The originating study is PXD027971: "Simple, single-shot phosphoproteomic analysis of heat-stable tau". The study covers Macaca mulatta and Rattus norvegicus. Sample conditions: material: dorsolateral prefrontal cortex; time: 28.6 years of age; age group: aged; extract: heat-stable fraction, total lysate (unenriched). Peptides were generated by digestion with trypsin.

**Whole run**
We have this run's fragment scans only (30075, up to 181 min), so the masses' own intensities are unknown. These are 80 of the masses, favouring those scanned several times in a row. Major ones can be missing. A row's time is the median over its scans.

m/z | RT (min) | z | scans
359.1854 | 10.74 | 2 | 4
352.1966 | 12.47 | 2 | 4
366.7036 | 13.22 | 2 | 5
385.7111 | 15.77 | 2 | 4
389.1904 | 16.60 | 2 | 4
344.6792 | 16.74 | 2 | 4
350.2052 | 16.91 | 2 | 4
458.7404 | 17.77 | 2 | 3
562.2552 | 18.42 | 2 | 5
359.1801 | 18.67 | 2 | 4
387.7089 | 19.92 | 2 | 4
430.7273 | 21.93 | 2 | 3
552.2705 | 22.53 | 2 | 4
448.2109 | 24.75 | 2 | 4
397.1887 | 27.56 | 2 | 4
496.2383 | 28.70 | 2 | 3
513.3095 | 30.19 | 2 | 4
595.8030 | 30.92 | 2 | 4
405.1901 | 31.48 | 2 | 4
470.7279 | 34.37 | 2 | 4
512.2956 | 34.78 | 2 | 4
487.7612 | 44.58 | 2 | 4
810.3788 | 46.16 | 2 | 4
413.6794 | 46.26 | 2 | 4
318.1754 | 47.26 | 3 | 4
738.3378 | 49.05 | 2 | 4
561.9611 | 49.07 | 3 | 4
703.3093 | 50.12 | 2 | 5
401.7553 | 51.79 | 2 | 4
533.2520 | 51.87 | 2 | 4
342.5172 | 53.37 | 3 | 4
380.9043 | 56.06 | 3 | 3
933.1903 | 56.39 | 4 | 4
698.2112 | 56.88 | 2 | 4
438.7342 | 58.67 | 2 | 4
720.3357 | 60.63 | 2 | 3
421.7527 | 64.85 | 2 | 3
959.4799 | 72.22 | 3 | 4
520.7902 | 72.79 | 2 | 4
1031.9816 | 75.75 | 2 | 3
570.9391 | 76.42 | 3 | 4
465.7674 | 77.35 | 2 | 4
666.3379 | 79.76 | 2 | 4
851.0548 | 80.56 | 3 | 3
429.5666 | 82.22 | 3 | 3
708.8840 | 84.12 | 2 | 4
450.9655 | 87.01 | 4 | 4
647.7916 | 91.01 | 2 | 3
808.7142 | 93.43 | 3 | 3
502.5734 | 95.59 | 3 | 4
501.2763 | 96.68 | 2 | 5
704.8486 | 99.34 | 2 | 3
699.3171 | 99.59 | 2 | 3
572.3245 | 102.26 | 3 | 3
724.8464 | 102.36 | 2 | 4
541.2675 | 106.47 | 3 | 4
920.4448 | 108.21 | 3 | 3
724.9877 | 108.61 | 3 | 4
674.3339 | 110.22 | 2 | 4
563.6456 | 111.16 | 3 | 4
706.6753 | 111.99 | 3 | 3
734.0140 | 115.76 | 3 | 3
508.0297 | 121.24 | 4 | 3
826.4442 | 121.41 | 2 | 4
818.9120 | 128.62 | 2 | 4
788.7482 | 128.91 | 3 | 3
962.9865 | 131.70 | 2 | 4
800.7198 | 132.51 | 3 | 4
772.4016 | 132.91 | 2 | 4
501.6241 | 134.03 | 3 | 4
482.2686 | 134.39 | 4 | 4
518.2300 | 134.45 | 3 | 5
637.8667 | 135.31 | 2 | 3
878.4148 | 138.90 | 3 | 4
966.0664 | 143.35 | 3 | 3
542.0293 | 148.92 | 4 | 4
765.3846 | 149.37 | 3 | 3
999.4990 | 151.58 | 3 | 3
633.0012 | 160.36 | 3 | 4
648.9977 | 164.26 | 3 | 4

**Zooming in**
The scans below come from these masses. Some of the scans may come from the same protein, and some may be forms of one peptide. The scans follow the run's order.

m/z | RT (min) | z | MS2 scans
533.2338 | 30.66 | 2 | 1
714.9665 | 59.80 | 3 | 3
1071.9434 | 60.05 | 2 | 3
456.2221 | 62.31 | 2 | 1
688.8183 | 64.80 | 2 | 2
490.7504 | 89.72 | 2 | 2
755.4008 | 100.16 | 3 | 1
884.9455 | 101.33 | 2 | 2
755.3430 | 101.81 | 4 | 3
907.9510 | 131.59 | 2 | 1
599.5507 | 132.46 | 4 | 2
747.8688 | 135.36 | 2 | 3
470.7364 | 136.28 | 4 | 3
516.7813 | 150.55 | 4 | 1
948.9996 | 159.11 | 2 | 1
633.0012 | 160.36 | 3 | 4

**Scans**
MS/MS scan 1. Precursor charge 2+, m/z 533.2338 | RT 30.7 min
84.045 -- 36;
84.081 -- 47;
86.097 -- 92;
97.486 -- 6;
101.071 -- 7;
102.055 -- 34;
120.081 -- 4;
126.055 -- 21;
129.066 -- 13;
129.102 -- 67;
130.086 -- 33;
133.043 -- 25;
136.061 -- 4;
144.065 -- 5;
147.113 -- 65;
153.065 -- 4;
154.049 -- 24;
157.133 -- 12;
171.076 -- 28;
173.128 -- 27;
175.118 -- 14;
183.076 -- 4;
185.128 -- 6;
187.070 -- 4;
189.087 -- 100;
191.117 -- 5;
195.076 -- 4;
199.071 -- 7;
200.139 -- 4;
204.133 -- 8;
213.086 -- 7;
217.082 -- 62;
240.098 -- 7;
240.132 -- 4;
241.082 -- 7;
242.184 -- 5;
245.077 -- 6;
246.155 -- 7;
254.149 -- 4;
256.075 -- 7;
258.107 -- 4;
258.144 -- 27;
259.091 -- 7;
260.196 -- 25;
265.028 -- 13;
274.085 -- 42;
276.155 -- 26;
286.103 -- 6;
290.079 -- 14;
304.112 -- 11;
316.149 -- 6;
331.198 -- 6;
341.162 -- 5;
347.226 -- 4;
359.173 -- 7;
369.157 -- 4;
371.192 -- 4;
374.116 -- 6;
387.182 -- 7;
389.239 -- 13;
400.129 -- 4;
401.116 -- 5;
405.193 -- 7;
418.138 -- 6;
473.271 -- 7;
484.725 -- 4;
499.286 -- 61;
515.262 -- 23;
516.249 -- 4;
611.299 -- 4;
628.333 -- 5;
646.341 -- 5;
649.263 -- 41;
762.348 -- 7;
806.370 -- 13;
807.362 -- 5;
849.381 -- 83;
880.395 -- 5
Marked peaks: 189.087 [a2] | 86.097 [immonium L/I] | 849.381 [y7] | 129.102 [y1-H2O] | 147.113 [y1] | 217.082 [b2] | 84.081 [immonium K-NH3] | 649.263 [y5] | 84.045 [immonium E-H2O] | 102.055 [immonium E] | 130.086 [y1-NH3] | 258.144 [y2-H2O] | 276.155 [y2] | 304.112 [b3] | 199.071 [b2-H2O] | 762.348 [y6] | 259.091 [EE internal] | 241.082 [EE-H2O internal] | 387.182 [y3-H2O] | 405.193 [y3] | 286.103 [b3-H2O] | 316.149 [SLD internal] | 245.077 [DE internal] | 374.116 [DEE internal]
Peptide: SESLDEEEK (firm)

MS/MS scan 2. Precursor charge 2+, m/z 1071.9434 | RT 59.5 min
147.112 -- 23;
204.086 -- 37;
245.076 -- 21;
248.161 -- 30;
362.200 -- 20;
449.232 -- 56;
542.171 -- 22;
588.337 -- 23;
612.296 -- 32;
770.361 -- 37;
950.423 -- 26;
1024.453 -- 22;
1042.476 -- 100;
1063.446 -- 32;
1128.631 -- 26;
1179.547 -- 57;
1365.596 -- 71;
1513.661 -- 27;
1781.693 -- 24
Marked peaks: 1042.476 [y10] | 1365.596 [y13] | 1179.547 [y11] | 449.232 [y4] | 770.361 [y7] | 612.296 [y5] | 248.161 [y2] | 1781.693 [b17] | 147.112 [y1] | 1024.453 [y10-H2O] | 542.171 [b5-H2O] | 245.076 [b2] | 362.200 [y3]
Peptide: EDEEGAFGEHGSQGTYSNTK (firm)

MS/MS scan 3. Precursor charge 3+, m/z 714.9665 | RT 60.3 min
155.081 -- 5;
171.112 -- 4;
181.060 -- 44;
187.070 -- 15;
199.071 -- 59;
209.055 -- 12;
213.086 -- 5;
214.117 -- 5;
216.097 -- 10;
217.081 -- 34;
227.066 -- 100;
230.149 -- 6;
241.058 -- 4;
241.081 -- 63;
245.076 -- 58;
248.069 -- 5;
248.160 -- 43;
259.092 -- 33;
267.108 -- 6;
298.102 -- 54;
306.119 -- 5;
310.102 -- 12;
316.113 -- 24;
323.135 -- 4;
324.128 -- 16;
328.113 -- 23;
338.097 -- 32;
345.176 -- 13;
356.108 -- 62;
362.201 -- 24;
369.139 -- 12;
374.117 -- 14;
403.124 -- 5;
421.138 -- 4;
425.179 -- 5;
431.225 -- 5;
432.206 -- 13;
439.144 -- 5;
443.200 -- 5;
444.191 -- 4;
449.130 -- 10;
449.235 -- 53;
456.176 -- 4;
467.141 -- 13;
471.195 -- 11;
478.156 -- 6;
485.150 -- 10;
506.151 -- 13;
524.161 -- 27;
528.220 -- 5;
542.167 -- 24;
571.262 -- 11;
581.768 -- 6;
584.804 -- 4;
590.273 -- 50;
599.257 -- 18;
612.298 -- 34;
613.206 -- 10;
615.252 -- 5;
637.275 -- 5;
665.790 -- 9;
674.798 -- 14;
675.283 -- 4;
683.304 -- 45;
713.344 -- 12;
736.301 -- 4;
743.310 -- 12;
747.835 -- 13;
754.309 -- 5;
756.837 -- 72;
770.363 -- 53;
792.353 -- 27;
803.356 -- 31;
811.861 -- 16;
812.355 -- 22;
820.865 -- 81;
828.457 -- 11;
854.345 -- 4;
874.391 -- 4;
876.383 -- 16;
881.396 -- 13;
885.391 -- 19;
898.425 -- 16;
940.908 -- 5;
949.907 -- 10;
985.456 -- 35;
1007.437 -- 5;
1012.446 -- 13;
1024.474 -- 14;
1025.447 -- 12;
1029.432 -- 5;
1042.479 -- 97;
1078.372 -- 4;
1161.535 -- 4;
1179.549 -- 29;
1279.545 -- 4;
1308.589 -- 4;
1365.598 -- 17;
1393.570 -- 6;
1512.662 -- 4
The same neutral mass as scan 2, at another charge. Shared peaks include that scan's y2, y3, y4, y5, y7, y10, y11 and y13.
Marked peaks: 227.066 [b2-H2O] | 1042.479 [y10] | 820.865 [y16 2+] | 756.837 [y14 2+] | 241.081 [EE-H2O internal] | 356.108 [b3-H2O] | 245.076 [b2] | 298.102 [EEG-H2O internal] | 770.363 [y7] | 449.235 [y4] | 590.273 [y11 2+] | 683.304 [y13 2+] | 248.160 [y2] | 985.456 [y9] | 612.298 [y5] | 217.081 [a2] | 259.092 [EE internal] | 1179.549 [y11] | 792.353 [y15 2+] | 362.201 [y3] | 316.113 [EEG internal] | 542.167 [b5-H2O] | 812.355 [y16-NH3 2+] | 885.391 [y17 2+] | 1365.598 [y13] | 324.128 [GEH internal] | 811.861 [y16-H2O 2+] | 876.383 [y17-H2O 2+] | 898.425 [y8] | 187.070 [EG internal] | 1024.474 [y10-H2O] | 374.117 [b3] | 674.798 [y13-NH3 2+] | 345.176 [y3-NH3] | 432.206 [y4-NH3] | 881.396 [y8-NH3] | 747.835 [y14-H2O 2+] | 713.344 [y6] | 1025.447 [y10-NH3] | 471.195 [FGEH internal] | 613.206 [b6-H2O] | 485.150 [b4-H2O] | 216.097 [SQ internal] | 949.907 [y18 2+] | 230.149 [y2-H2O] | 267.108 [EH internal] | 306.119 [GEH-H2O internal] | 940.908 [y18-H2O 2+] | 431.225 [y4-H2O] | 1512.662 [y14] | 1161.535 [y11-H2O] | 1308.589 [y12]
Peptide: EDEEGAFGEHGSQGTYSNTK (firm)

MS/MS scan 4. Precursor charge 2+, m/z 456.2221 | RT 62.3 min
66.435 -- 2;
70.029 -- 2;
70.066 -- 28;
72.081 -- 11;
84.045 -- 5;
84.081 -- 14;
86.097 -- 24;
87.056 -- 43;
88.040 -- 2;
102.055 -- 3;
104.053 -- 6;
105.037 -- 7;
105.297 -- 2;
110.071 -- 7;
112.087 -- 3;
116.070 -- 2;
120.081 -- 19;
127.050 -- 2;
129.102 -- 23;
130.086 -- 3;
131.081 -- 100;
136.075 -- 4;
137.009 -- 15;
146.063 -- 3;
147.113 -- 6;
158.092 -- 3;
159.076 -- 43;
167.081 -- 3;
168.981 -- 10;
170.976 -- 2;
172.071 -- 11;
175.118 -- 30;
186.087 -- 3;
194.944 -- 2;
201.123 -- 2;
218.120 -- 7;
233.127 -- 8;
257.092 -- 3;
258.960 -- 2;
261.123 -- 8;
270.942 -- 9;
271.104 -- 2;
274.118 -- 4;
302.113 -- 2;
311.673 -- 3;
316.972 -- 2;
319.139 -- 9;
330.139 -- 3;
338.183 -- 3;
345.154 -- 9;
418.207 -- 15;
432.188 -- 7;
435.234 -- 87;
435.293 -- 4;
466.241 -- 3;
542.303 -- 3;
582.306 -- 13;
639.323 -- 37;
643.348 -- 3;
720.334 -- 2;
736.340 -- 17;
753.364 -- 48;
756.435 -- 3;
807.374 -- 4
Marked peaks: 131.081 [a2] | 435.234 [y3] | 753.364 [y6] | 87.056 [immonium N] | 159.076 [b2] | 639.323 [y5] | 175.118 [y1] | 70.066 [immonium P] | 120.081 [immonium F] | 736.340 [y6-NH3] | 418.207 [y3-NH3] | 582.306 [y4] | 172.071 [NG internal] | 319.139 [NGF internal] | 233.127 [PY-CO internal] | 261.123 [PY internal] | 807.374 [y7-NH3] | 136.075 [immonium Y] | 330.139 [b4] | 158.092 [y1-NH3] | 186.087 [AN internal] | 338.183 [y2] | 112.087 [immonium R-NH3]
Peptide: SANGFPYR (firm)

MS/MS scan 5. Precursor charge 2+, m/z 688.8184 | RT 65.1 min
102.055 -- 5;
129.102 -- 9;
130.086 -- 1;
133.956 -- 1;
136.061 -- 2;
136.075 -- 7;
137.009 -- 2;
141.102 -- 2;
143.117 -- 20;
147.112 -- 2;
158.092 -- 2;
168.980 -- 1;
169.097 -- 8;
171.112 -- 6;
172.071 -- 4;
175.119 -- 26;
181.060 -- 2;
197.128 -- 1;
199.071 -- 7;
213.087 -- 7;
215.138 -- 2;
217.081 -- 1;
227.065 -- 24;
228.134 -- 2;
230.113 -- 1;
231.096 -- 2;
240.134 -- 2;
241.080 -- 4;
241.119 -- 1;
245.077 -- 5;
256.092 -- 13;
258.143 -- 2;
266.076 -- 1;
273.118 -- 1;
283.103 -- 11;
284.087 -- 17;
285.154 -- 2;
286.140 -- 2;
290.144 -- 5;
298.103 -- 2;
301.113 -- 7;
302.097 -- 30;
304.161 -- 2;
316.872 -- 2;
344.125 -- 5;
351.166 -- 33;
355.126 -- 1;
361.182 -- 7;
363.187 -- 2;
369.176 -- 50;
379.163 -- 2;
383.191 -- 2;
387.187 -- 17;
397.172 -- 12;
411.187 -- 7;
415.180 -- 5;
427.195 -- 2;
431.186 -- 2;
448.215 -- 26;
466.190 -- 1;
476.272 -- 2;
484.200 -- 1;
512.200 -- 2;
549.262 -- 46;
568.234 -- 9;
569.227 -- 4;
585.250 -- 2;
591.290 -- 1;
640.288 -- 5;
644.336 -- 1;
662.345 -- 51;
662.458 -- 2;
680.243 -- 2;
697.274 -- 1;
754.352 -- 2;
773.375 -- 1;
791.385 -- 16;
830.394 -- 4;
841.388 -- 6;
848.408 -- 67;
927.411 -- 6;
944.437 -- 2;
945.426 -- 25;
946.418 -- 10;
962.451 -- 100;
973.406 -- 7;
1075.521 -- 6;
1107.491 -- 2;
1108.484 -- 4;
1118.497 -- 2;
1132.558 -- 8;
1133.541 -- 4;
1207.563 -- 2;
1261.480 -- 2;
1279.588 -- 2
Marked peaks: 962.451 [y9] | 848.408 [y8] | 662.345 [y6] | 549.262 [y5] | 302.097 [b3] | 175.119 [y1] | 448.215 [y4] | 945.426 [y9-NH3] | 227.065 [b2-H2O] | 143.117 [GI-CO internal] | 387.187 [y7-H2O 2+] | 284.087 [b3-H2O] | 791.385 [y7] | 397.172 [b4-H2O] | 283.103 [NGE-H2O internal] | 568.234 [b6-H2O] | 1132.558 [y11] | 301.113 [NGE internal] | 361.182 [y3] | 171.112 [GI internal] | 245.077 [b2] | 290.144 [y2] | 102.055 [a1] | 415.180 [b4] | 172.071 [NG internal] | 830.394 [y8-H2O] | 512.200 [b5-NH3] | 944.437 [y9-H2O] | 286.140 [N(+0.98)GI internal] | 285.154 [GIN internal] | 158.092 [y1-NH3] | 228.134 [IN internal] | 431.186 [y4-NH3] | 215.138 [LT internal] | 644.336 [y6-H2O] | 773.375 [y7-H2O] | 697.274 [b7-H2O] | 217.081 [a2] | 273.118 [y2-NH3] | 197.128 [LT-H2O internal]
Peptide: EN(+0.98)GINGELTSADR (firm)

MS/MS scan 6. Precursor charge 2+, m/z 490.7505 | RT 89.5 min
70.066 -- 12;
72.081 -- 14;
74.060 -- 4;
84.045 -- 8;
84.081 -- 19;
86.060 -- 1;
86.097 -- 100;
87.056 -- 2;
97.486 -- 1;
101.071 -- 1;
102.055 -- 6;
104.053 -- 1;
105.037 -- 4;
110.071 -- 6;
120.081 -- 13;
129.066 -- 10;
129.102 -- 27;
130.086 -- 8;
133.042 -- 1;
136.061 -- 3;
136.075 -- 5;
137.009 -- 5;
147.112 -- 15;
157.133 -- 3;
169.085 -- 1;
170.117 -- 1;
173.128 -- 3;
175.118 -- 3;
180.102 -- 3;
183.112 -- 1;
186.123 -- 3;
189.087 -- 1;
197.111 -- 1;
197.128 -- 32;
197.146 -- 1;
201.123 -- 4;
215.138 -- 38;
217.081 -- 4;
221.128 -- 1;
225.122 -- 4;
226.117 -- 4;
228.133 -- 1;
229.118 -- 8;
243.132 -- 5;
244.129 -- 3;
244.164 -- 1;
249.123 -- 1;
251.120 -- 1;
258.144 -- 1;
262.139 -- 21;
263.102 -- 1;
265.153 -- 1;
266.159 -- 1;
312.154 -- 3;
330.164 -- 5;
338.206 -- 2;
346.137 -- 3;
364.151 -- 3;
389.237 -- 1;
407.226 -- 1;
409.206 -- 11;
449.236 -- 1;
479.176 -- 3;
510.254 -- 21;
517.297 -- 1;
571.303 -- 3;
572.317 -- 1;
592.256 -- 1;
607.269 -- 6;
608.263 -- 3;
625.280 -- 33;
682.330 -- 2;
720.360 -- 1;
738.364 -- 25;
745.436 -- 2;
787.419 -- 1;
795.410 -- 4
Marked peaks: 86.097 [immonium L/I] | 215.138 [a2] | 625.280 [y5] | 129.102 [y1-H2O] | 738.364 [y6] | 510.254 [y4] | 262.139 [y2] | 84.081 [immonium K-NH3] | 147.112 [y1] | 120.081 [immonium F] | 409.206 [y3] | 229.118 [LD internal] | 130.086 [y1-NH3] | 84.045 [immonium E-H2O] | 607.269 [y5-H2O] | 102.055 [a1] | 243.132 [b2] | 330.164 [LDT internal] | 201.123 [LD-CO internal] | 217.081 [DT internal] | 225.122 [b2-H2O] | 74.060 [immonium T] | 346.137 [DTF-H2O internal] | 312.154 [LDT-H2O internal] | 364.151 [DTF internal] | 479.176 [DTFD internal] | 244.129 [y2-H2O] | 338.206 [b3-H2O] | 263.102 [FD internal] | 221.128 [TF-CO internal] | 189.087 [DT-CO internal] | 720.360 [y6-H2O] | 249.123 [TF internal]
Peptide: EILDTFDK (firm)

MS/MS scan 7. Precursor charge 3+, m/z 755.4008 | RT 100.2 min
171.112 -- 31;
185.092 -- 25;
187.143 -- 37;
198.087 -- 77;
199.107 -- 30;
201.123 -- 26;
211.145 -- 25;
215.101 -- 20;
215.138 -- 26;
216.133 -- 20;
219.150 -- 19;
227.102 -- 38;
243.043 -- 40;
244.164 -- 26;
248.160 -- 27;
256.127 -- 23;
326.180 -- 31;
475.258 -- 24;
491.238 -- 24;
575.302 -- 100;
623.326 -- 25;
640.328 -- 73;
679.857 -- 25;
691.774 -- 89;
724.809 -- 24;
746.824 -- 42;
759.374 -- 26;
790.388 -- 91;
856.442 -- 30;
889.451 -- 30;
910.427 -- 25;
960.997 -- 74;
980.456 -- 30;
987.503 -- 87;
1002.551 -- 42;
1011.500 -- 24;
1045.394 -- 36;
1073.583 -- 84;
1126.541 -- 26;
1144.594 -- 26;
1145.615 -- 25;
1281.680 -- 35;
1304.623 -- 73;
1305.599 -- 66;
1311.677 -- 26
Marked peaks: 575.302 [y5] | 790.388 [y7] | 1073.583 [y10] | 198.087 [b2-H2O] | 960.997 [y18 2+] | 640.328 [PGEDLK internal] | 1002.551 [y9] | 1281.680 [y12] | 326.180 [b3-H2O] | 889.451 [y8] | 248.160 [y2] | 623.326 [b12-NH3 2+] | 679.857 [b13-NH3 2+]
Peptide: QSKPGEDLKHAALVSQPETTK (good)

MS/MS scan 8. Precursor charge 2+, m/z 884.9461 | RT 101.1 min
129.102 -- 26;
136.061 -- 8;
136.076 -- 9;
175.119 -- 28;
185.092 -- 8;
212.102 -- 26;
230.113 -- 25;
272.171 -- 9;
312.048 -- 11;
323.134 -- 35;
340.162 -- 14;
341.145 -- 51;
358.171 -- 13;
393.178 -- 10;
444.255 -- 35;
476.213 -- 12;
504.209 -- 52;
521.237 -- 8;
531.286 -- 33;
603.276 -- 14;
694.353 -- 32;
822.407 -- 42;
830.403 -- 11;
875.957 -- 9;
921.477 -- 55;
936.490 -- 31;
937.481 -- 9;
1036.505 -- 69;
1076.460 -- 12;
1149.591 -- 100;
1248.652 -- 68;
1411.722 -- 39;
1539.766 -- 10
Marked peaks: 1149.591 [y10] | 1036.505 [y9] | 1248.652 [y11] | 921.477 [y8] | 504.209 [b4-NH3] | 341.145 [b3-NH3] | 822.407 [y7] | 1411.722 [y12] | 444.255 [y4] | 531.286 [y5] | 694.353 [y6] | 175.119 [y1] | 212.102 [b2-H2O] | 230.113 [b2] | 340.162 [b3-H2O] | 603.276 [b5-NH3] | 358.171 [b3] | 476.213 [QYSP internal] | 830.403 [b7-H2O] | 1539.766 [y13] | 393.178 [TQY internal] | 136.076 [immonium Y] | 185.092 [SP internal] | 521.237 [b4]
Peptide: QTQYVLDVQYSPTAR (firm)

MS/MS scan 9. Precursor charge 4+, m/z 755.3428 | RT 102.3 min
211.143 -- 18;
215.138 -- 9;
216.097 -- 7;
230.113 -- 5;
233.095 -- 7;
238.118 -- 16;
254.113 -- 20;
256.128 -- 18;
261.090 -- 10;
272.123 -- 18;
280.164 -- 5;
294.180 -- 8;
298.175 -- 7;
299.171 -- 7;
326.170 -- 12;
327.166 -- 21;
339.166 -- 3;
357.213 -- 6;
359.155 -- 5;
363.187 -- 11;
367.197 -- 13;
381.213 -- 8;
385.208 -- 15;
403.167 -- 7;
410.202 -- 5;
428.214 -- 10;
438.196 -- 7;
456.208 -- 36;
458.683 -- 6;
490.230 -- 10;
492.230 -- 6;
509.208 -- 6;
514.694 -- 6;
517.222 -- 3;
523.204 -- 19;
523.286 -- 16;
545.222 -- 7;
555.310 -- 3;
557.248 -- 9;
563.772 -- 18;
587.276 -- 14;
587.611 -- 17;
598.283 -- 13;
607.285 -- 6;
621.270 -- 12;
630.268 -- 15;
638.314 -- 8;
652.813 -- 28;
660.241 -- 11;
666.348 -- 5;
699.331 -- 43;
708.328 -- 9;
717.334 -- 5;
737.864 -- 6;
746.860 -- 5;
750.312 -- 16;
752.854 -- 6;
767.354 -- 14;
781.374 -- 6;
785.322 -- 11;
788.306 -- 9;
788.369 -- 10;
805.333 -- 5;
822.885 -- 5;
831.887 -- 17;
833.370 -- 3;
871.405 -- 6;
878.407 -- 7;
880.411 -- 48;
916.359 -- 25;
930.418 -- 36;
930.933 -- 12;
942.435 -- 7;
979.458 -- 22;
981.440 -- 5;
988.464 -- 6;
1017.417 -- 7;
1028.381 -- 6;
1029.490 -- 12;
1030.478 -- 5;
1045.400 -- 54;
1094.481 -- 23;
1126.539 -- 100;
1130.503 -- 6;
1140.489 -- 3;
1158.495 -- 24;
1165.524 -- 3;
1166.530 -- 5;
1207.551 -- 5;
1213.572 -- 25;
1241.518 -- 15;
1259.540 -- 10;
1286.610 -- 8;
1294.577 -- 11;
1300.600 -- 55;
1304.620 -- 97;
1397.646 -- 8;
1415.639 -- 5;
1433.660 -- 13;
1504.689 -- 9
Marked peaks: 1304.620 [y11] | 1045.400 [b8] | 880.411 [y16 2+] | 456.208 [PSAAE internal] | 652.813 [y11 2+] | 916.359 [b7] | 1158.495 [b9] | 1094.481 [y9] | 979.458 [y8] | 327.166 [PSAA internal] | 254.113 [AAE-H2O internal] | 523.204 [b8 2+] | 211.143 [PL internal] | 256.128 [PSA internal] | 272.123 [AAE internal] | 831.887 [y15 2+] | 587.611 [y16 3+ isotope] | 750.312 [y6] | 238.118 [PSA-H2O internal] | 1241.518 [b10-H2O] | 630.268 [b10 2+] | 587.276 [y16 3+] | 1433.660 [y12] | 621.270 [y5] | 326.170 [PLD internal] | 930.933 [y17 2+] | 363.187 [y3] | 660.241 [b5] | 261.090 [b2] | 1259.540 [b10] | 490.230 [y8 2+] | 788.369 [y14 2+] | 215.138 [LT internal] | 708.328 [y12-H2O 2+] | 788.306 [b6] | 1504.689 [y13] | 1286.610 [y11-H2O] | 233.095 [a2] | 878.407 [y7] | 545.222 [b4] | 492.230 [y4] | 458.683 [b7 2+] | 871.405 [y16-H2O 2+] | 752.854 [y13 2+] | 509.208 [HDQQ internal] | 514.694 [b8-NH3 2+] | 1028.381 [b8-NH3] | 822.885 [y15-H2O 2+] | 359.155 [SAAE internal] | 717.334 [y12 2+] | 230.113 [SAA internal] | 1415.639 [y12-H2O] | 555.310 [PLDTK internal] | 517.222 [a4]
Peptide: MEFHDQQELTPSAAEPLDTKEEESEK (firm)

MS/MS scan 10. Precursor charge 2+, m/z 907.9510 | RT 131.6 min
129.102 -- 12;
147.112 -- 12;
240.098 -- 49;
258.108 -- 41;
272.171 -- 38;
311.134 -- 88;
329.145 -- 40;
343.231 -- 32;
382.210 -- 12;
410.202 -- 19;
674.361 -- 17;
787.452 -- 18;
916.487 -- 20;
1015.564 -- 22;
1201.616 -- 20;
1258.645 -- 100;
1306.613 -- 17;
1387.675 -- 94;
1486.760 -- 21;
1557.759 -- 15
Marked peaks: 1258.645 [y12] | 1387.675 [y13] | 311.134 [b3-H2O] | 240.098 [b2-H2O] | 258.108 [b2] | 329.145 [b3] | 272.171 [y2] | 1015.564 [y9] | 1486.760 [y14] | 916.487 [y8] | 1201.616 [y11] | 410.202 [b4-H2O] | 787.452 [y7] | 674.361 [y6]
Peptide: EQAVEGGEVELSCLVPR (firm)

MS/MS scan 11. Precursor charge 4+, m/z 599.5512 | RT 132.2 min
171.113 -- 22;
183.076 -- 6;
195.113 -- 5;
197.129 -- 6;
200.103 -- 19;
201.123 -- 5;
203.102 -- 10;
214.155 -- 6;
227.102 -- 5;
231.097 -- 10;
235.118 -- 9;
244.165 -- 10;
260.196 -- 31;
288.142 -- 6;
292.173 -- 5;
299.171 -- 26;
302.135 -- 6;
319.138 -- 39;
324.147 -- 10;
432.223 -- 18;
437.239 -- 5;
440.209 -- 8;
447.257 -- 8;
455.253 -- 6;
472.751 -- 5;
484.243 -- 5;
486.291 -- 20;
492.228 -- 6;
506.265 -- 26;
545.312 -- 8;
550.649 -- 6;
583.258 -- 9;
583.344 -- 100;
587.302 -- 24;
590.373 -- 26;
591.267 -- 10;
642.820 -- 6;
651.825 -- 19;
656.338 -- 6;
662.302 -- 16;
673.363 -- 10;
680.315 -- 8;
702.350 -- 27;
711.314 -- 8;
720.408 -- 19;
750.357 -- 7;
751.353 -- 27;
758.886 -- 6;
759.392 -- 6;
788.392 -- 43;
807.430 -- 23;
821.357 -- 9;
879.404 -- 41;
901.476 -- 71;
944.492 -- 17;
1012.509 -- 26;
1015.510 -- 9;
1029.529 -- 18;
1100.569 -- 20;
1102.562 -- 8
Marked peaks: 583.344 [y5] | 879.404 [b8] | 260.196 [y2] | 751.353 [b7] | 702.350 [y13 2+] | 506.265 [y14 3+] | 587.302 [y11 2+] | 807.430 [y7] | 486.291 [y4] | 720.408 [y6] | 651.825 [y12 2+] | 200.103 [AQ internal] | 944.492 [y8] | 662.302 [b6-H2O] | 231.097 [TE internal] | 324.147 [HW internal] | 203.102 [TE-CO internal] | 235.118 [PH internal] | 680.315 [b6] | 440.209 [b8 2+] | 1102.562 [y10] | 750.357 [b21 3+] | 288.142 [b3-H2O] | 492.228 [b4] | 759.392 [y14 2+ isotope] | 302.135 [TEA internal] | 758.886 [y14 2+] | 642.820 [y12-H2O 2+] | 292.173 [y5 2+] | 472.751 [y8 2+] | 227.102 [PE internal] | 437.239 [PPEI internal] | 195.113 [PP internal]
Peptide: APHWTSAQLTEASAHSHPPEIK (firm)

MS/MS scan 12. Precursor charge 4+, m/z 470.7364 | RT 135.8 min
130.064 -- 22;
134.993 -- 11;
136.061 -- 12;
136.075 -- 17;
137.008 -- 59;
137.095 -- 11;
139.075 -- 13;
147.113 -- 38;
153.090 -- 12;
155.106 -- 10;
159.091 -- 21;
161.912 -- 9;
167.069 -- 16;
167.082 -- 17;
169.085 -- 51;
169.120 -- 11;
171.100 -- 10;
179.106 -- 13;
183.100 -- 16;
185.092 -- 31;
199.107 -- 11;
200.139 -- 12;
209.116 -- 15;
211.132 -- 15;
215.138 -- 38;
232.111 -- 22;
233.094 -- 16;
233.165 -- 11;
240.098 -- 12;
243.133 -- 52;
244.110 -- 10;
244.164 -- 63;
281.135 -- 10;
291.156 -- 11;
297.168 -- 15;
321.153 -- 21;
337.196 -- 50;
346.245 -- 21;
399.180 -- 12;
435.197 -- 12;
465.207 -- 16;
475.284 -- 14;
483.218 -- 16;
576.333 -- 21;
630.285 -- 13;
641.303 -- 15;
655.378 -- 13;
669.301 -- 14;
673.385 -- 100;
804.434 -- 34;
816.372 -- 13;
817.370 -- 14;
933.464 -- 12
Marked peaks: 673.385 [y6] | 337.196 [y6 2+] | 147.113 [y1] | 804.434 [y7] | 185.092 [b3-NH3 2+] | 576.333 [y5] | 346.245 [y3] | 159.091 [immonium W] | 483.218 [b4-H2O] | 669.301 [b5-H2O] | 475.284 [y4] | 817.370 [b6-H2O isotope] | 816.372 [b6-H2O] | 655.378 [y6-H2O] | 240.098 [b2-H2O] | 933.464 [y8]
Peptide: EQKDWFIEMPTEAKK (firm)

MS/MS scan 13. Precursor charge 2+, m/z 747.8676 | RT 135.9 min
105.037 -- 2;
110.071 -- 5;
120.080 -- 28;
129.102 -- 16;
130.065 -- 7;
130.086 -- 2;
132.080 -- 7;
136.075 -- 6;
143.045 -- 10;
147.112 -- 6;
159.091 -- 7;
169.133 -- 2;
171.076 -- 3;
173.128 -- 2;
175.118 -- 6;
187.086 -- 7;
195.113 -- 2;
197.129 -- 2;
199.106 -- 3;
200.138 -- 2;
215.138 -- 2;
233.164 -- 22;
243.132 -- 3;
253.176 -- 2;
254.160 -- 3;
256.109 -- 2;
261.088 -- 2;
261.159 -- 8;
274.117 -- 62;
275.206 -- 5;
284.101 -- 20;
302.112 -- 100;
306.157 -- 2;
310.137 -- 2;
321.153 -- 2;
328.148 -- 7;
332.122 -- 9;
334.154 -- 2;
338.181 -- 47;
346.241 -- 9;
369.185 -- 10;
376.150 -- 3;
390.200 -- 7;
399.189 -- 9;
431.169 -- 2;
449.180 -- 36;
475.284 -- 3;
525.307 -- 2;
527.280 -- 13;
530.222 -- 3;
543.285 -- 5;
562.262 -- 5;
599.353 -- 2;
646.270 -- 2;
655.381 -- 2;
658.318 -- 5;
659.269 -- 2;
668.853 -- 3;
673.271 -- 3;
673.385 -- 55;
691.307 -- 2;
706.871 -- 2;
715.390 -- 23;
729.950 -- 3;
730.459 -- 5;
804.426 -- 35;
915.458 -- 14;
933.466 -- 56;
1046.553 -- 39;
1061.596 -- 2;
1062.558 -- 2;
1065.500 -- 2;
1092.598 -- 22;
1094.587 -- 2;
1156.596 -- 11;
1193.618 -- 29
Compared with scan 12, the neutral mass is about 385.20 Da lighter. The peaks in common include scan 12's y1, y3, y4, y6, y7 and y8.
Marked peaks: 302.112 [b2] | 274.117 [a2] | 933.466 [y8] | 673.385 [y6] | 1046.553 [y9] | 449.180 [b3] | 804.426 [y7] | 1193.618 [y10] | 120.080 [immonium F] | 233.164 [FI-CO internal] | 284.101 [b2-H2O] | 129.102 [y1-H2O] | 915.458 [y8-H2O] | 527.280 [PTEAK internal] | 346.241 [y3] | 399.189 [PTEA internal] | 261.159 [FI internal] | 328.148 [PTE internal] | 159.091 [immonium W] | 390.200 [FIE internal] | 147.112 [y1] | 275.206 [y2] | 562.262 [b4] | 199.106 [PT internal] | 475.284 [y4] | 243.132 [IE internal] | 334.154 [WF internal] | 691.307 [b5] | 306.157 [WF-CO internal] | 261.088 [EM internal] | 655.381 [y6-H2O] | 310.137 [PTE-H2O internal] | 200.138 [AK internal] | 431.169 [b3-H2O] | 215.138 [IE-CO internal] | 130.086 [y1-NH3]
Peptide: DWFIEMPTEAKK (firm)

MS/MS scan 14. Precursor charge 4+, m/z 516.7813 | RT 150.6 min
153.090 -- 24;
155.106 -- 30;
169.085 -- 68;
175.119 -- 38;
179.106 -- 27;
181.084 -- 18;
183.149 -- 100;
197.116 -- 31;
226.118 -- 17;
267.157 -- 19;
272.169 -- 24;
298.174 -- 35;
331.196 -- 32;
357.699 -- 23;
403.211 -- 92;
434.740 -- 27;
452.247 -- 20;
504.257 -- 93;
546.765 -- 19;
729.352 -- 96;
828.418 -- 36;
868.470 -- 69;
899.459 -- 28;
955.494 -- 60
Marked peaks: 729.352 [b6] | 504.257 [y4] | 403.211 [y3] | 868.470 [y8] | 955.494 [y9] | 175.119 [y1] | 828.418 [b7] | 298.174 [PIS internal] | 899.459 [b8] | 434.740 [y8 2+] | 357.699 [y6 2+] | 452.247 [PISPG internal] | 226.118 [b2-H2O]
Peptide: KDEWGLVAPISPGPLTPMR (firm)

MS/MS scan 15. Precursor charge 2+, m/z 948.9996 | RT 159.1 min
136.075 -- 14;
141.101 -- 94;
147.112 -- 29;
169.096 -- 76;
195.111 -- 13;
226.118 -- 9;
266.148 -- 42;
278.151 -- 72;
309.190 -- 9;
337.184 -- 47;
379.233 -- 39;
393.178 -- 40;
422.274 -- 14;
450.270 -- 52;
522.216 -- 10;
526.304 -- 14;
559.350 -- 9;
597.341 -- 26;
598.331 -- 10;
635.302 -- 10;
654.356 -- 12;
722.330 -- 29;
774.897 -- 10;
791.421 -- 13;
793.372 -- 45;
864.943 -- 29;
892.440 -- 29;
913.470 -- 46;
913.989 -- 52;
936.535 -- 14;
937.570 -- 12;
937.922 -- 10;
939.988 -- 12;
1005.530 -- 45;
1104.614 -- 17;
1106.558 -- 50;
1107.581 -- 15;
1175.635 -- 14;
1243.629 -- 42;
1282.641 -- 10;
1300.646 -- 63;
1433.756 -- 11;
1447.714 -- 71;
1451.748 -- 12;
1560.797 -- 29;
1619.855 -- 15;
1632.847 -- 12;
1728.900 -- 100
Marked peaks: 1728.900 [y16] | 141.101 [a2] | 169.096 [b2] | 278.151 [y2] | 1447.714 [y13] | 1300.646 [y12] | 450.270 [b5] | 1106.558 [y10] | 337.184 [b4] | 913.470 [y17 2+] | 1005.530 [y9] | 793.372 [y7] | 1243.629 [y11] | 266.148 [b3] | 393.178 [y3] | 379.233 [PPAL internal] | 147.112 [y1] | 1560.797 [y14] | 864.943 [y16 2+] | 892.440 [y8] | 722.330 [y6] | 597.341 [b6] | 1104.614 [b11] | 1619.855 [b16] | 1175.635 [b12] | 422.274 [a5] | 195.111 [PP internal] | 791.421 [b8] | 654.356 [b7] | 939.988 [precursor-H2O 2+] | 522.216 [y4] | 1282.641 [y12-H2O] | 635.302 [y5] | 309.190 [a4]
Peptide: APPALFGHTLVASLEDMK (firm)

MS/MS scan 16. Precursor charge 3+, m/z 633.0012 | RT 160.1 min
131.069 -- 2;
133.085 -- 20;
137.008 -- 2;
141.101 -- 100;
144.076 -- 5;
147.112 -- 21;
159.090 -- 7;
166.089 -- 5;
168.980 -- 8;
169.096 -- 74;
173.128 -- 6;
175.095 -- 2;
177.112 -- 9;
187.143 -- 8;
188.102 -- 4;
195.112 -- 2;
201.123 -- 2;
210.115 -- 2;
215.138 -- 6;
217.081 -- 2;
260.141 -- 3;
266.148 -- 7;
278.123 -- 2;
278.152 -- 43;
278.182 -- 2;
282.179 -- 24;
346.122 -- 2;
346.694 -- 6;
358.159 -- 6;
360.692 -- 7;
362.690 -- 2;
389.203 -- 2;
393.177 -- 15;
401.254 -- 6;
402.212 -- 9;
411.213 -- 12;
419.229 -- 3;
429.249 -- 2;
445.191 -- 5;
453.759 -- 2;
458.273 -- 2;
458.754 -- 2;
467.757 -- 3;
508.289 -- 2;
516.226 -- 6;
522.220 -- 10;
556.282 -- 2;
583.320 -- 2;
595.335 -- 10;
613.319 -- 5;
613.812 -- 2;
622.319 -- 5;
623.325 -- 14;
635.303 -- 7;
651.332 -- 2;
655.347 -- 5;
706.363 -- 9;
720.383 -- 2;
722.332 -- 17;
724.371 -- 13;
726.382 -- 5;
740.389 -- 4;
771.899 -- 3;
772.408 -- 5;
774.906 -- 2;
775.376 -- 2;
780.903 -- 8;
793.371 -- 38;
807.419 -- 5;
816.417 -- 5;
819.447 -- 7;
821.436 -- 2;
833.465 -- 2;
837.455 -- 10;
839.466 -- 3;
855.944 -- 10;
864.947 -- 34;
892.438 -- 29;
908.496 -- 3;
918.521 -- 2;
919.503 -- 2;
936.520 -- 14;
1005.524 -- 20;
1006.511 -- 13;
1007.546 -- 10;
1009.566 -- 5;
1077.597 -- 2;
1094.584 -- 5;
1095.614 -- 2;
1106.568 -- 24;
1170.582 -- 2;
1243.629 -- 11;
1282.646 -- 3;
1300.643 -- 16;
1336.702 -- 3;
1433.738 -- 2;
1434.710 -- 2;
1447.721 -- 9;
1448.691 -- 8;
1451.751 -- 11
The same neutral mass as scan 15, in a different charge state. Shared peaks include that scan's y7, y8, y9, y10, y11, y12, y13 and y16 2+.
Marked peaks: 141.101 [a2] | 169.096 [b2] | 278.152 [y2] | 793.371 [y7] | 864.947 [y16 2+] | 892.438 [y8] | 282.179 [PAL internal] | 1106.568 [y10] | 147.112 [y1] | 1005.524 [y9] | 722.332 [y6] | 1300.643 [y12] | 393.177 [y3] | 623.325 [PALFGH internal] | 1243.629 [y11] | 522.220 [y4] | 855.944 [y16-H2O 2+] | 1447.721 [y13] | 780.903 [y14 2+] | 187.143 [TL-CO internal] | 266.148 [b3] | 635.303 [y5] | 358.159 [LED internal] | 215.138 [TL internal] | 173.128 [SL-CO internal] | 622.319 [y11 2+] | 445.191 [SLED internal] | 816.417 [y15 2+] | 772.408 [y14-H2O 2+ isotope] | 807.419 [y15-H2O 2+] | 771.899 [y14-H2O 2+] | 260.141 [y2-H2O] | 1282.646 [y12-H2O] | 583.320 [PPALFG internal] | 201.123 [SL internal] | 195.112 [PP internal] | 429.249 [PALF internal]
Peptide: APPALFGHTLVASLEDMK (firm)

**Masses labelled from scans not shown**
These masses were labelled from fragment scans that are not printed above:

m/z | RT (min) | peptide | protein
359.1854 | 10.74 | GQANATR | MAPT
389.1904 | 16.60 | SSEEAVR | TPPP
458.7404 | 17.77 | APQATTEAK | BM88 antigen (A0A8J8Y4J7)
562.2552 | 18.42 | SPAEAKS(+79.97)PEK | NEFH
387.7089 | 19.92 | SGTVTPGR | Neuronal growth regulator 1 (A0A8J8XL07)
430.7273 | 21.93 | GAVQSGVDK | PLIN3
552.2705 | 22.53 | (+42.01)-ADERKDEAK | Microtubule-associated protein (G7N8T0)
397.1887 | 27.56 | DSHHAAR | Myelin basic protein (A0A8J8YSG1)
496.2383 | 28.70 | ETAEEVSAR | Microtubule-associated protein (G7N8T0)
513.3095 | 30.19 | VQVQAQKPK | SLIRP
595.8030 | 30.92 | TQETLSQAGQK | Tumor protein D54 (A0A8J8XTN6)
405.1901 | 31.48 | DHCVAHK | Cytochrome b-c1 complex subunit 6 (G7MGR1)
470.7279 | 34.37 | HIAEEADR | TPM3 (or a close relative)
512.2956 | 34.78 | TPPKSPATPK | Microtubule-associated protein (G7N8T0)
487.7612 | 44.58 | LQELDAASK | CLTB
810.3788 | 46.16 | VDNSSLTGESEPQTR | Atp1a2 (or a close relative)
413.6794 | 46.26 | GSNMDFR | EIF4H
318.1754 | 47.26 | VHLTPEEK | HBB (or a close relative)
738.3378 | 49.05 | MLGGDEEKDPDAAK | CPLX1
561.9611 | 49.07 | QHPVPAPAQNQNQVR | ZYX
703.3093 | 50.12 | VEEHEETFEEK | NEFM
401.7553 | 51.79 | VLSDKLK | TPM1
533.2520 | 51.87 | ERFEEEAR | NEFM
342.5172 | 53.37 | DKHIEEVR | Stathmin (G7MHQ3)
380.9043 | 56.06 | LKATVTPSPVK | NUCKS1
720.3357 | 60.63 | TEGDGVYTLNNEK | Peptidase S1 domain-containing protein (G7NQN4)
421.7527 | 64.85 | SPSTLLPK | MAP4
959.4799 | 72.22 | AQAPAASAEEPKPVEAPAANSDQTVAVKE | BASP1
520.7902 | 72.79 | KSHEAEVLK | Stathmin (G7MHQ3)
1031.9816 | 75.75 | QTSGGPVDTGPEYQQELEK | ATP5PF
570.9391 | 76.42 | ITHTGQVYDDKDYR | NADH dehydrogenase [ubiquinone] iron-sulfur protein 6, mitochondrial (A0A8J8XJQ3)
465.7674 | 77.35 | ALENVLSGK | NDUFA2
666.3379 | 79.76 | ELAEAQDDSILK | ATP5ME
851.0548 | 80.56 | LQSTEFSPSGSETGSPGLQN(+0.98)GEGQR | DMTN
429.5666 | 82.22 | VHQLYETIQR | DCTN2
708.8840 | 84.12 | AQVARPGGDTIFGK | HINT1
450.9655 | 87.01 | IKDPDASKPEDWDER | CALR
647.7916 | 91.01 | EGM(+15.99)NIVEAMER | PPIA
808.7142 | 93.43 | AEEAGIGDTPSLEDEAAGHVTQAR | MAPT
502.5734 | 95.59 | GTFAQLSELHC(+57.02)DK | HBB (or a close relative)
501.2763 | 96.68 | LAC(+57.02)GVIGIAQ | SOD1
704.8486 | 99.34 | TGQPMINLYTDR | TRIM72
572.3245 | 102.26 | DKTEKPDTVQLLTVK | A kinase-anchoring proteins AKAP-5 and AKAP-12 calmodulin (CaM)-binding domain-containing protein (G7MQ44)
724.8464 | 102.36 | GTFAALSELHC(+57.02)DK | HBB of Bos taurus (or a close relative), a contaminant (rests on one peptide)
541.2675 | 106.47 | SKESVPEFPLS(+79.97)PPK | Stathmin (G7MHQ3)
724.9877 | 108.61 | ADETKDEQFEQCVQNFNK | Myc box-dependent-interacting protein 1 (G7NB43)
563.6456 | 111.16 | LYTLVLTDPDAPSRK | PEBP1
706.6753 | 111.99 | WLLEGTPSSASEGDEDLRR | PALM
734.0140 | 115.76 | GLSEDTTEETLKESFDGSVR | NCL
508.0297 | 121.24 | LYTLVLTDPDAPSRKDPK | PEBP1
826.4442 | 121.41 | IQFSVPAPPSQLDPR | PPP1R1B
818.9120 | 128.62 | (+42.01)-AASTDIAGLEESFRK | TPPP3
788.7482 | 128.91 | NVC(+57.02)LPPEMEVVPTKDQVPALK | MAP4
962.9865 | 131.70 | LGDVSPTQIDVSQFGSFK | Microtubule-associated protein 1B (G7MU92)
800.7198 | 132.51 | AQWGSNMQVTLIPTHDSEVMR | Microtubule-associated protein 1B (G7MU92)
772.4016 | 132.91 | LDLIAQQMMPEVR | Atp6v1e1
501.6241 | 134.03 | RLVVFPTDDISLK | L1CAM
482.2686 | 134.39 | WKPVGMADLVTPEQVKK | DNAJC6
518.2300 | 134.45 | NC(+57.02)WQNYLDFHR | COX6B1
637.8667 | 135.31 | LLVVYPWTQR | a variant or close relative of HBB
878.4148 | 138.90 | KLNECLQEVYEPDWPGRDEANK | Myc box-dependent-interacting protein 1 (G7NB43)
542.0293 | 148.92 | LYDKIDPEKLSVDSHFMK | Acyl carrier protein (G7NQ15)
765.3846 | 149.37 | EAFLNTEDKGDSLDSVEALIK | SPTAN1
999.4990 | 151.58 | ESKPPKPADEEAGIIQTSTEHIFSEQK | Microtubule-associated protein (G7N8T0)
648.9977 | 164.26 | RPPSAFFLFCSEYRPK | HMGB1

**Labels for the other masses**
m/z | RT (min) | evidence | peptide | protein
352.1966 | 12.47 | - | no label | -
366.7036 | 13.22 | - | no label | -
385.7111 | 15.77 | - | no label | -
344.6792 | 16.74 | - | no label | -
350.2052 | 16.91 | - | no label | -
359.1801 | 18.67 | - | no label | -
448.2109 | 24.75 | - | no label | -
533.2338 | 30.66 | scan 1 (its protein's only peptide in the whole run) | SESLDEEEK | ARPP21 (rests on one peptide)
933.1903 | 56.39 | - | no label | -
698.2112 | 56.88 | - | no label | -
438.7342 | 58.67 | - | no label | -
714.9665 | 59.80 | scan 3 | EDEEGAFGEHGSQGTYSNTK | Microtubule-associated protein (G7N8T0)
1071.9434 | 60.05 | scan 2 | EDEEGAFGEHGSQGTYSNTK | Microtubule-associated protein (G7N8T0)
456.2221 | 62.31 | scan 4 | SANGFPYR | Microtubule-associated protein (G7N8T0)
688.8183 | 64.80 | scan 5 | EN(+0.98)GINGELTSADR | Microtubule-associated protein (G7N8T0)
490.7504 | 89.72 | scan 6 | EILDTFDK | Prosaposin (G7N278)
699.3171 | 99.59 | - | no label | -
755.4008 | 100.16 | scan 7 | QSKPGEDLKHAALVSQPETTK | Microtubule-associated protein (G7N8T0)
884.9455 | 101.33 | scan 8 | QTQYVLDVQYSPTAR | Cadm4
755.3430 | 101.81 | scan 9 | MEFHDQQELTPSAAEPLDTKEEESEK | Microtubule-associated protein (G7N8T0)
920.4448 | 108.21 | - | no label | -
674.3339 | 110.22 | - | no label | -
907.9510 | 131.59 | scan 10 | EQAVEGGEVELSCLVPR | Cadm4
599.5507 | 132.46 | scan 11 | APHWTSAQLTEASAHSHPPEIK | Microtubule-associated protein (G7N8T0)
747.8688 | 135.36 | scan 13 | DWFIEMPTEAKK | Microtubule-associated protein (G7N8T0)
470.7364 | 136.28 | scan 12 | EQKDWFIEMPTEAKK | Microtubule-associated protein (G7N8T0)
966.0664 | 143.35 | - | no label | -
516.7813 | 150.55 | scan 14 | KDEWGLVAPISPGPLTPMR | Microtubule-associated protein (G7N8T0)
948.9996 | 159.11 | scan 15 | APPALFGHTLVASLEDMK | Microtubule-associated protein (G7N8T0)
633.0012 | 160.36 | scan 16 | APPALFGHTLVASLEDMK | Microtubule-associated protein (G7N8T0)

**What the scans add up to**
- Scans 2, 3, 4, 5, 7, 9, 11, 12, 13, 14, 15 and 16: 10 peptides of Microtubule-associated protein (EGK_04746, G7N8T0). These scans cover residues 11-32, 44-84, 159-205, 221-238 and 261-293 of its 1827 residues.
- Scans 8 and 10: 2 peptides of Cell adhesion molecule 4 (Cadm4, Q1WIM1, Rattus norvegicus). These scans cover residues 133-149 and 213-227 of its 388 residues.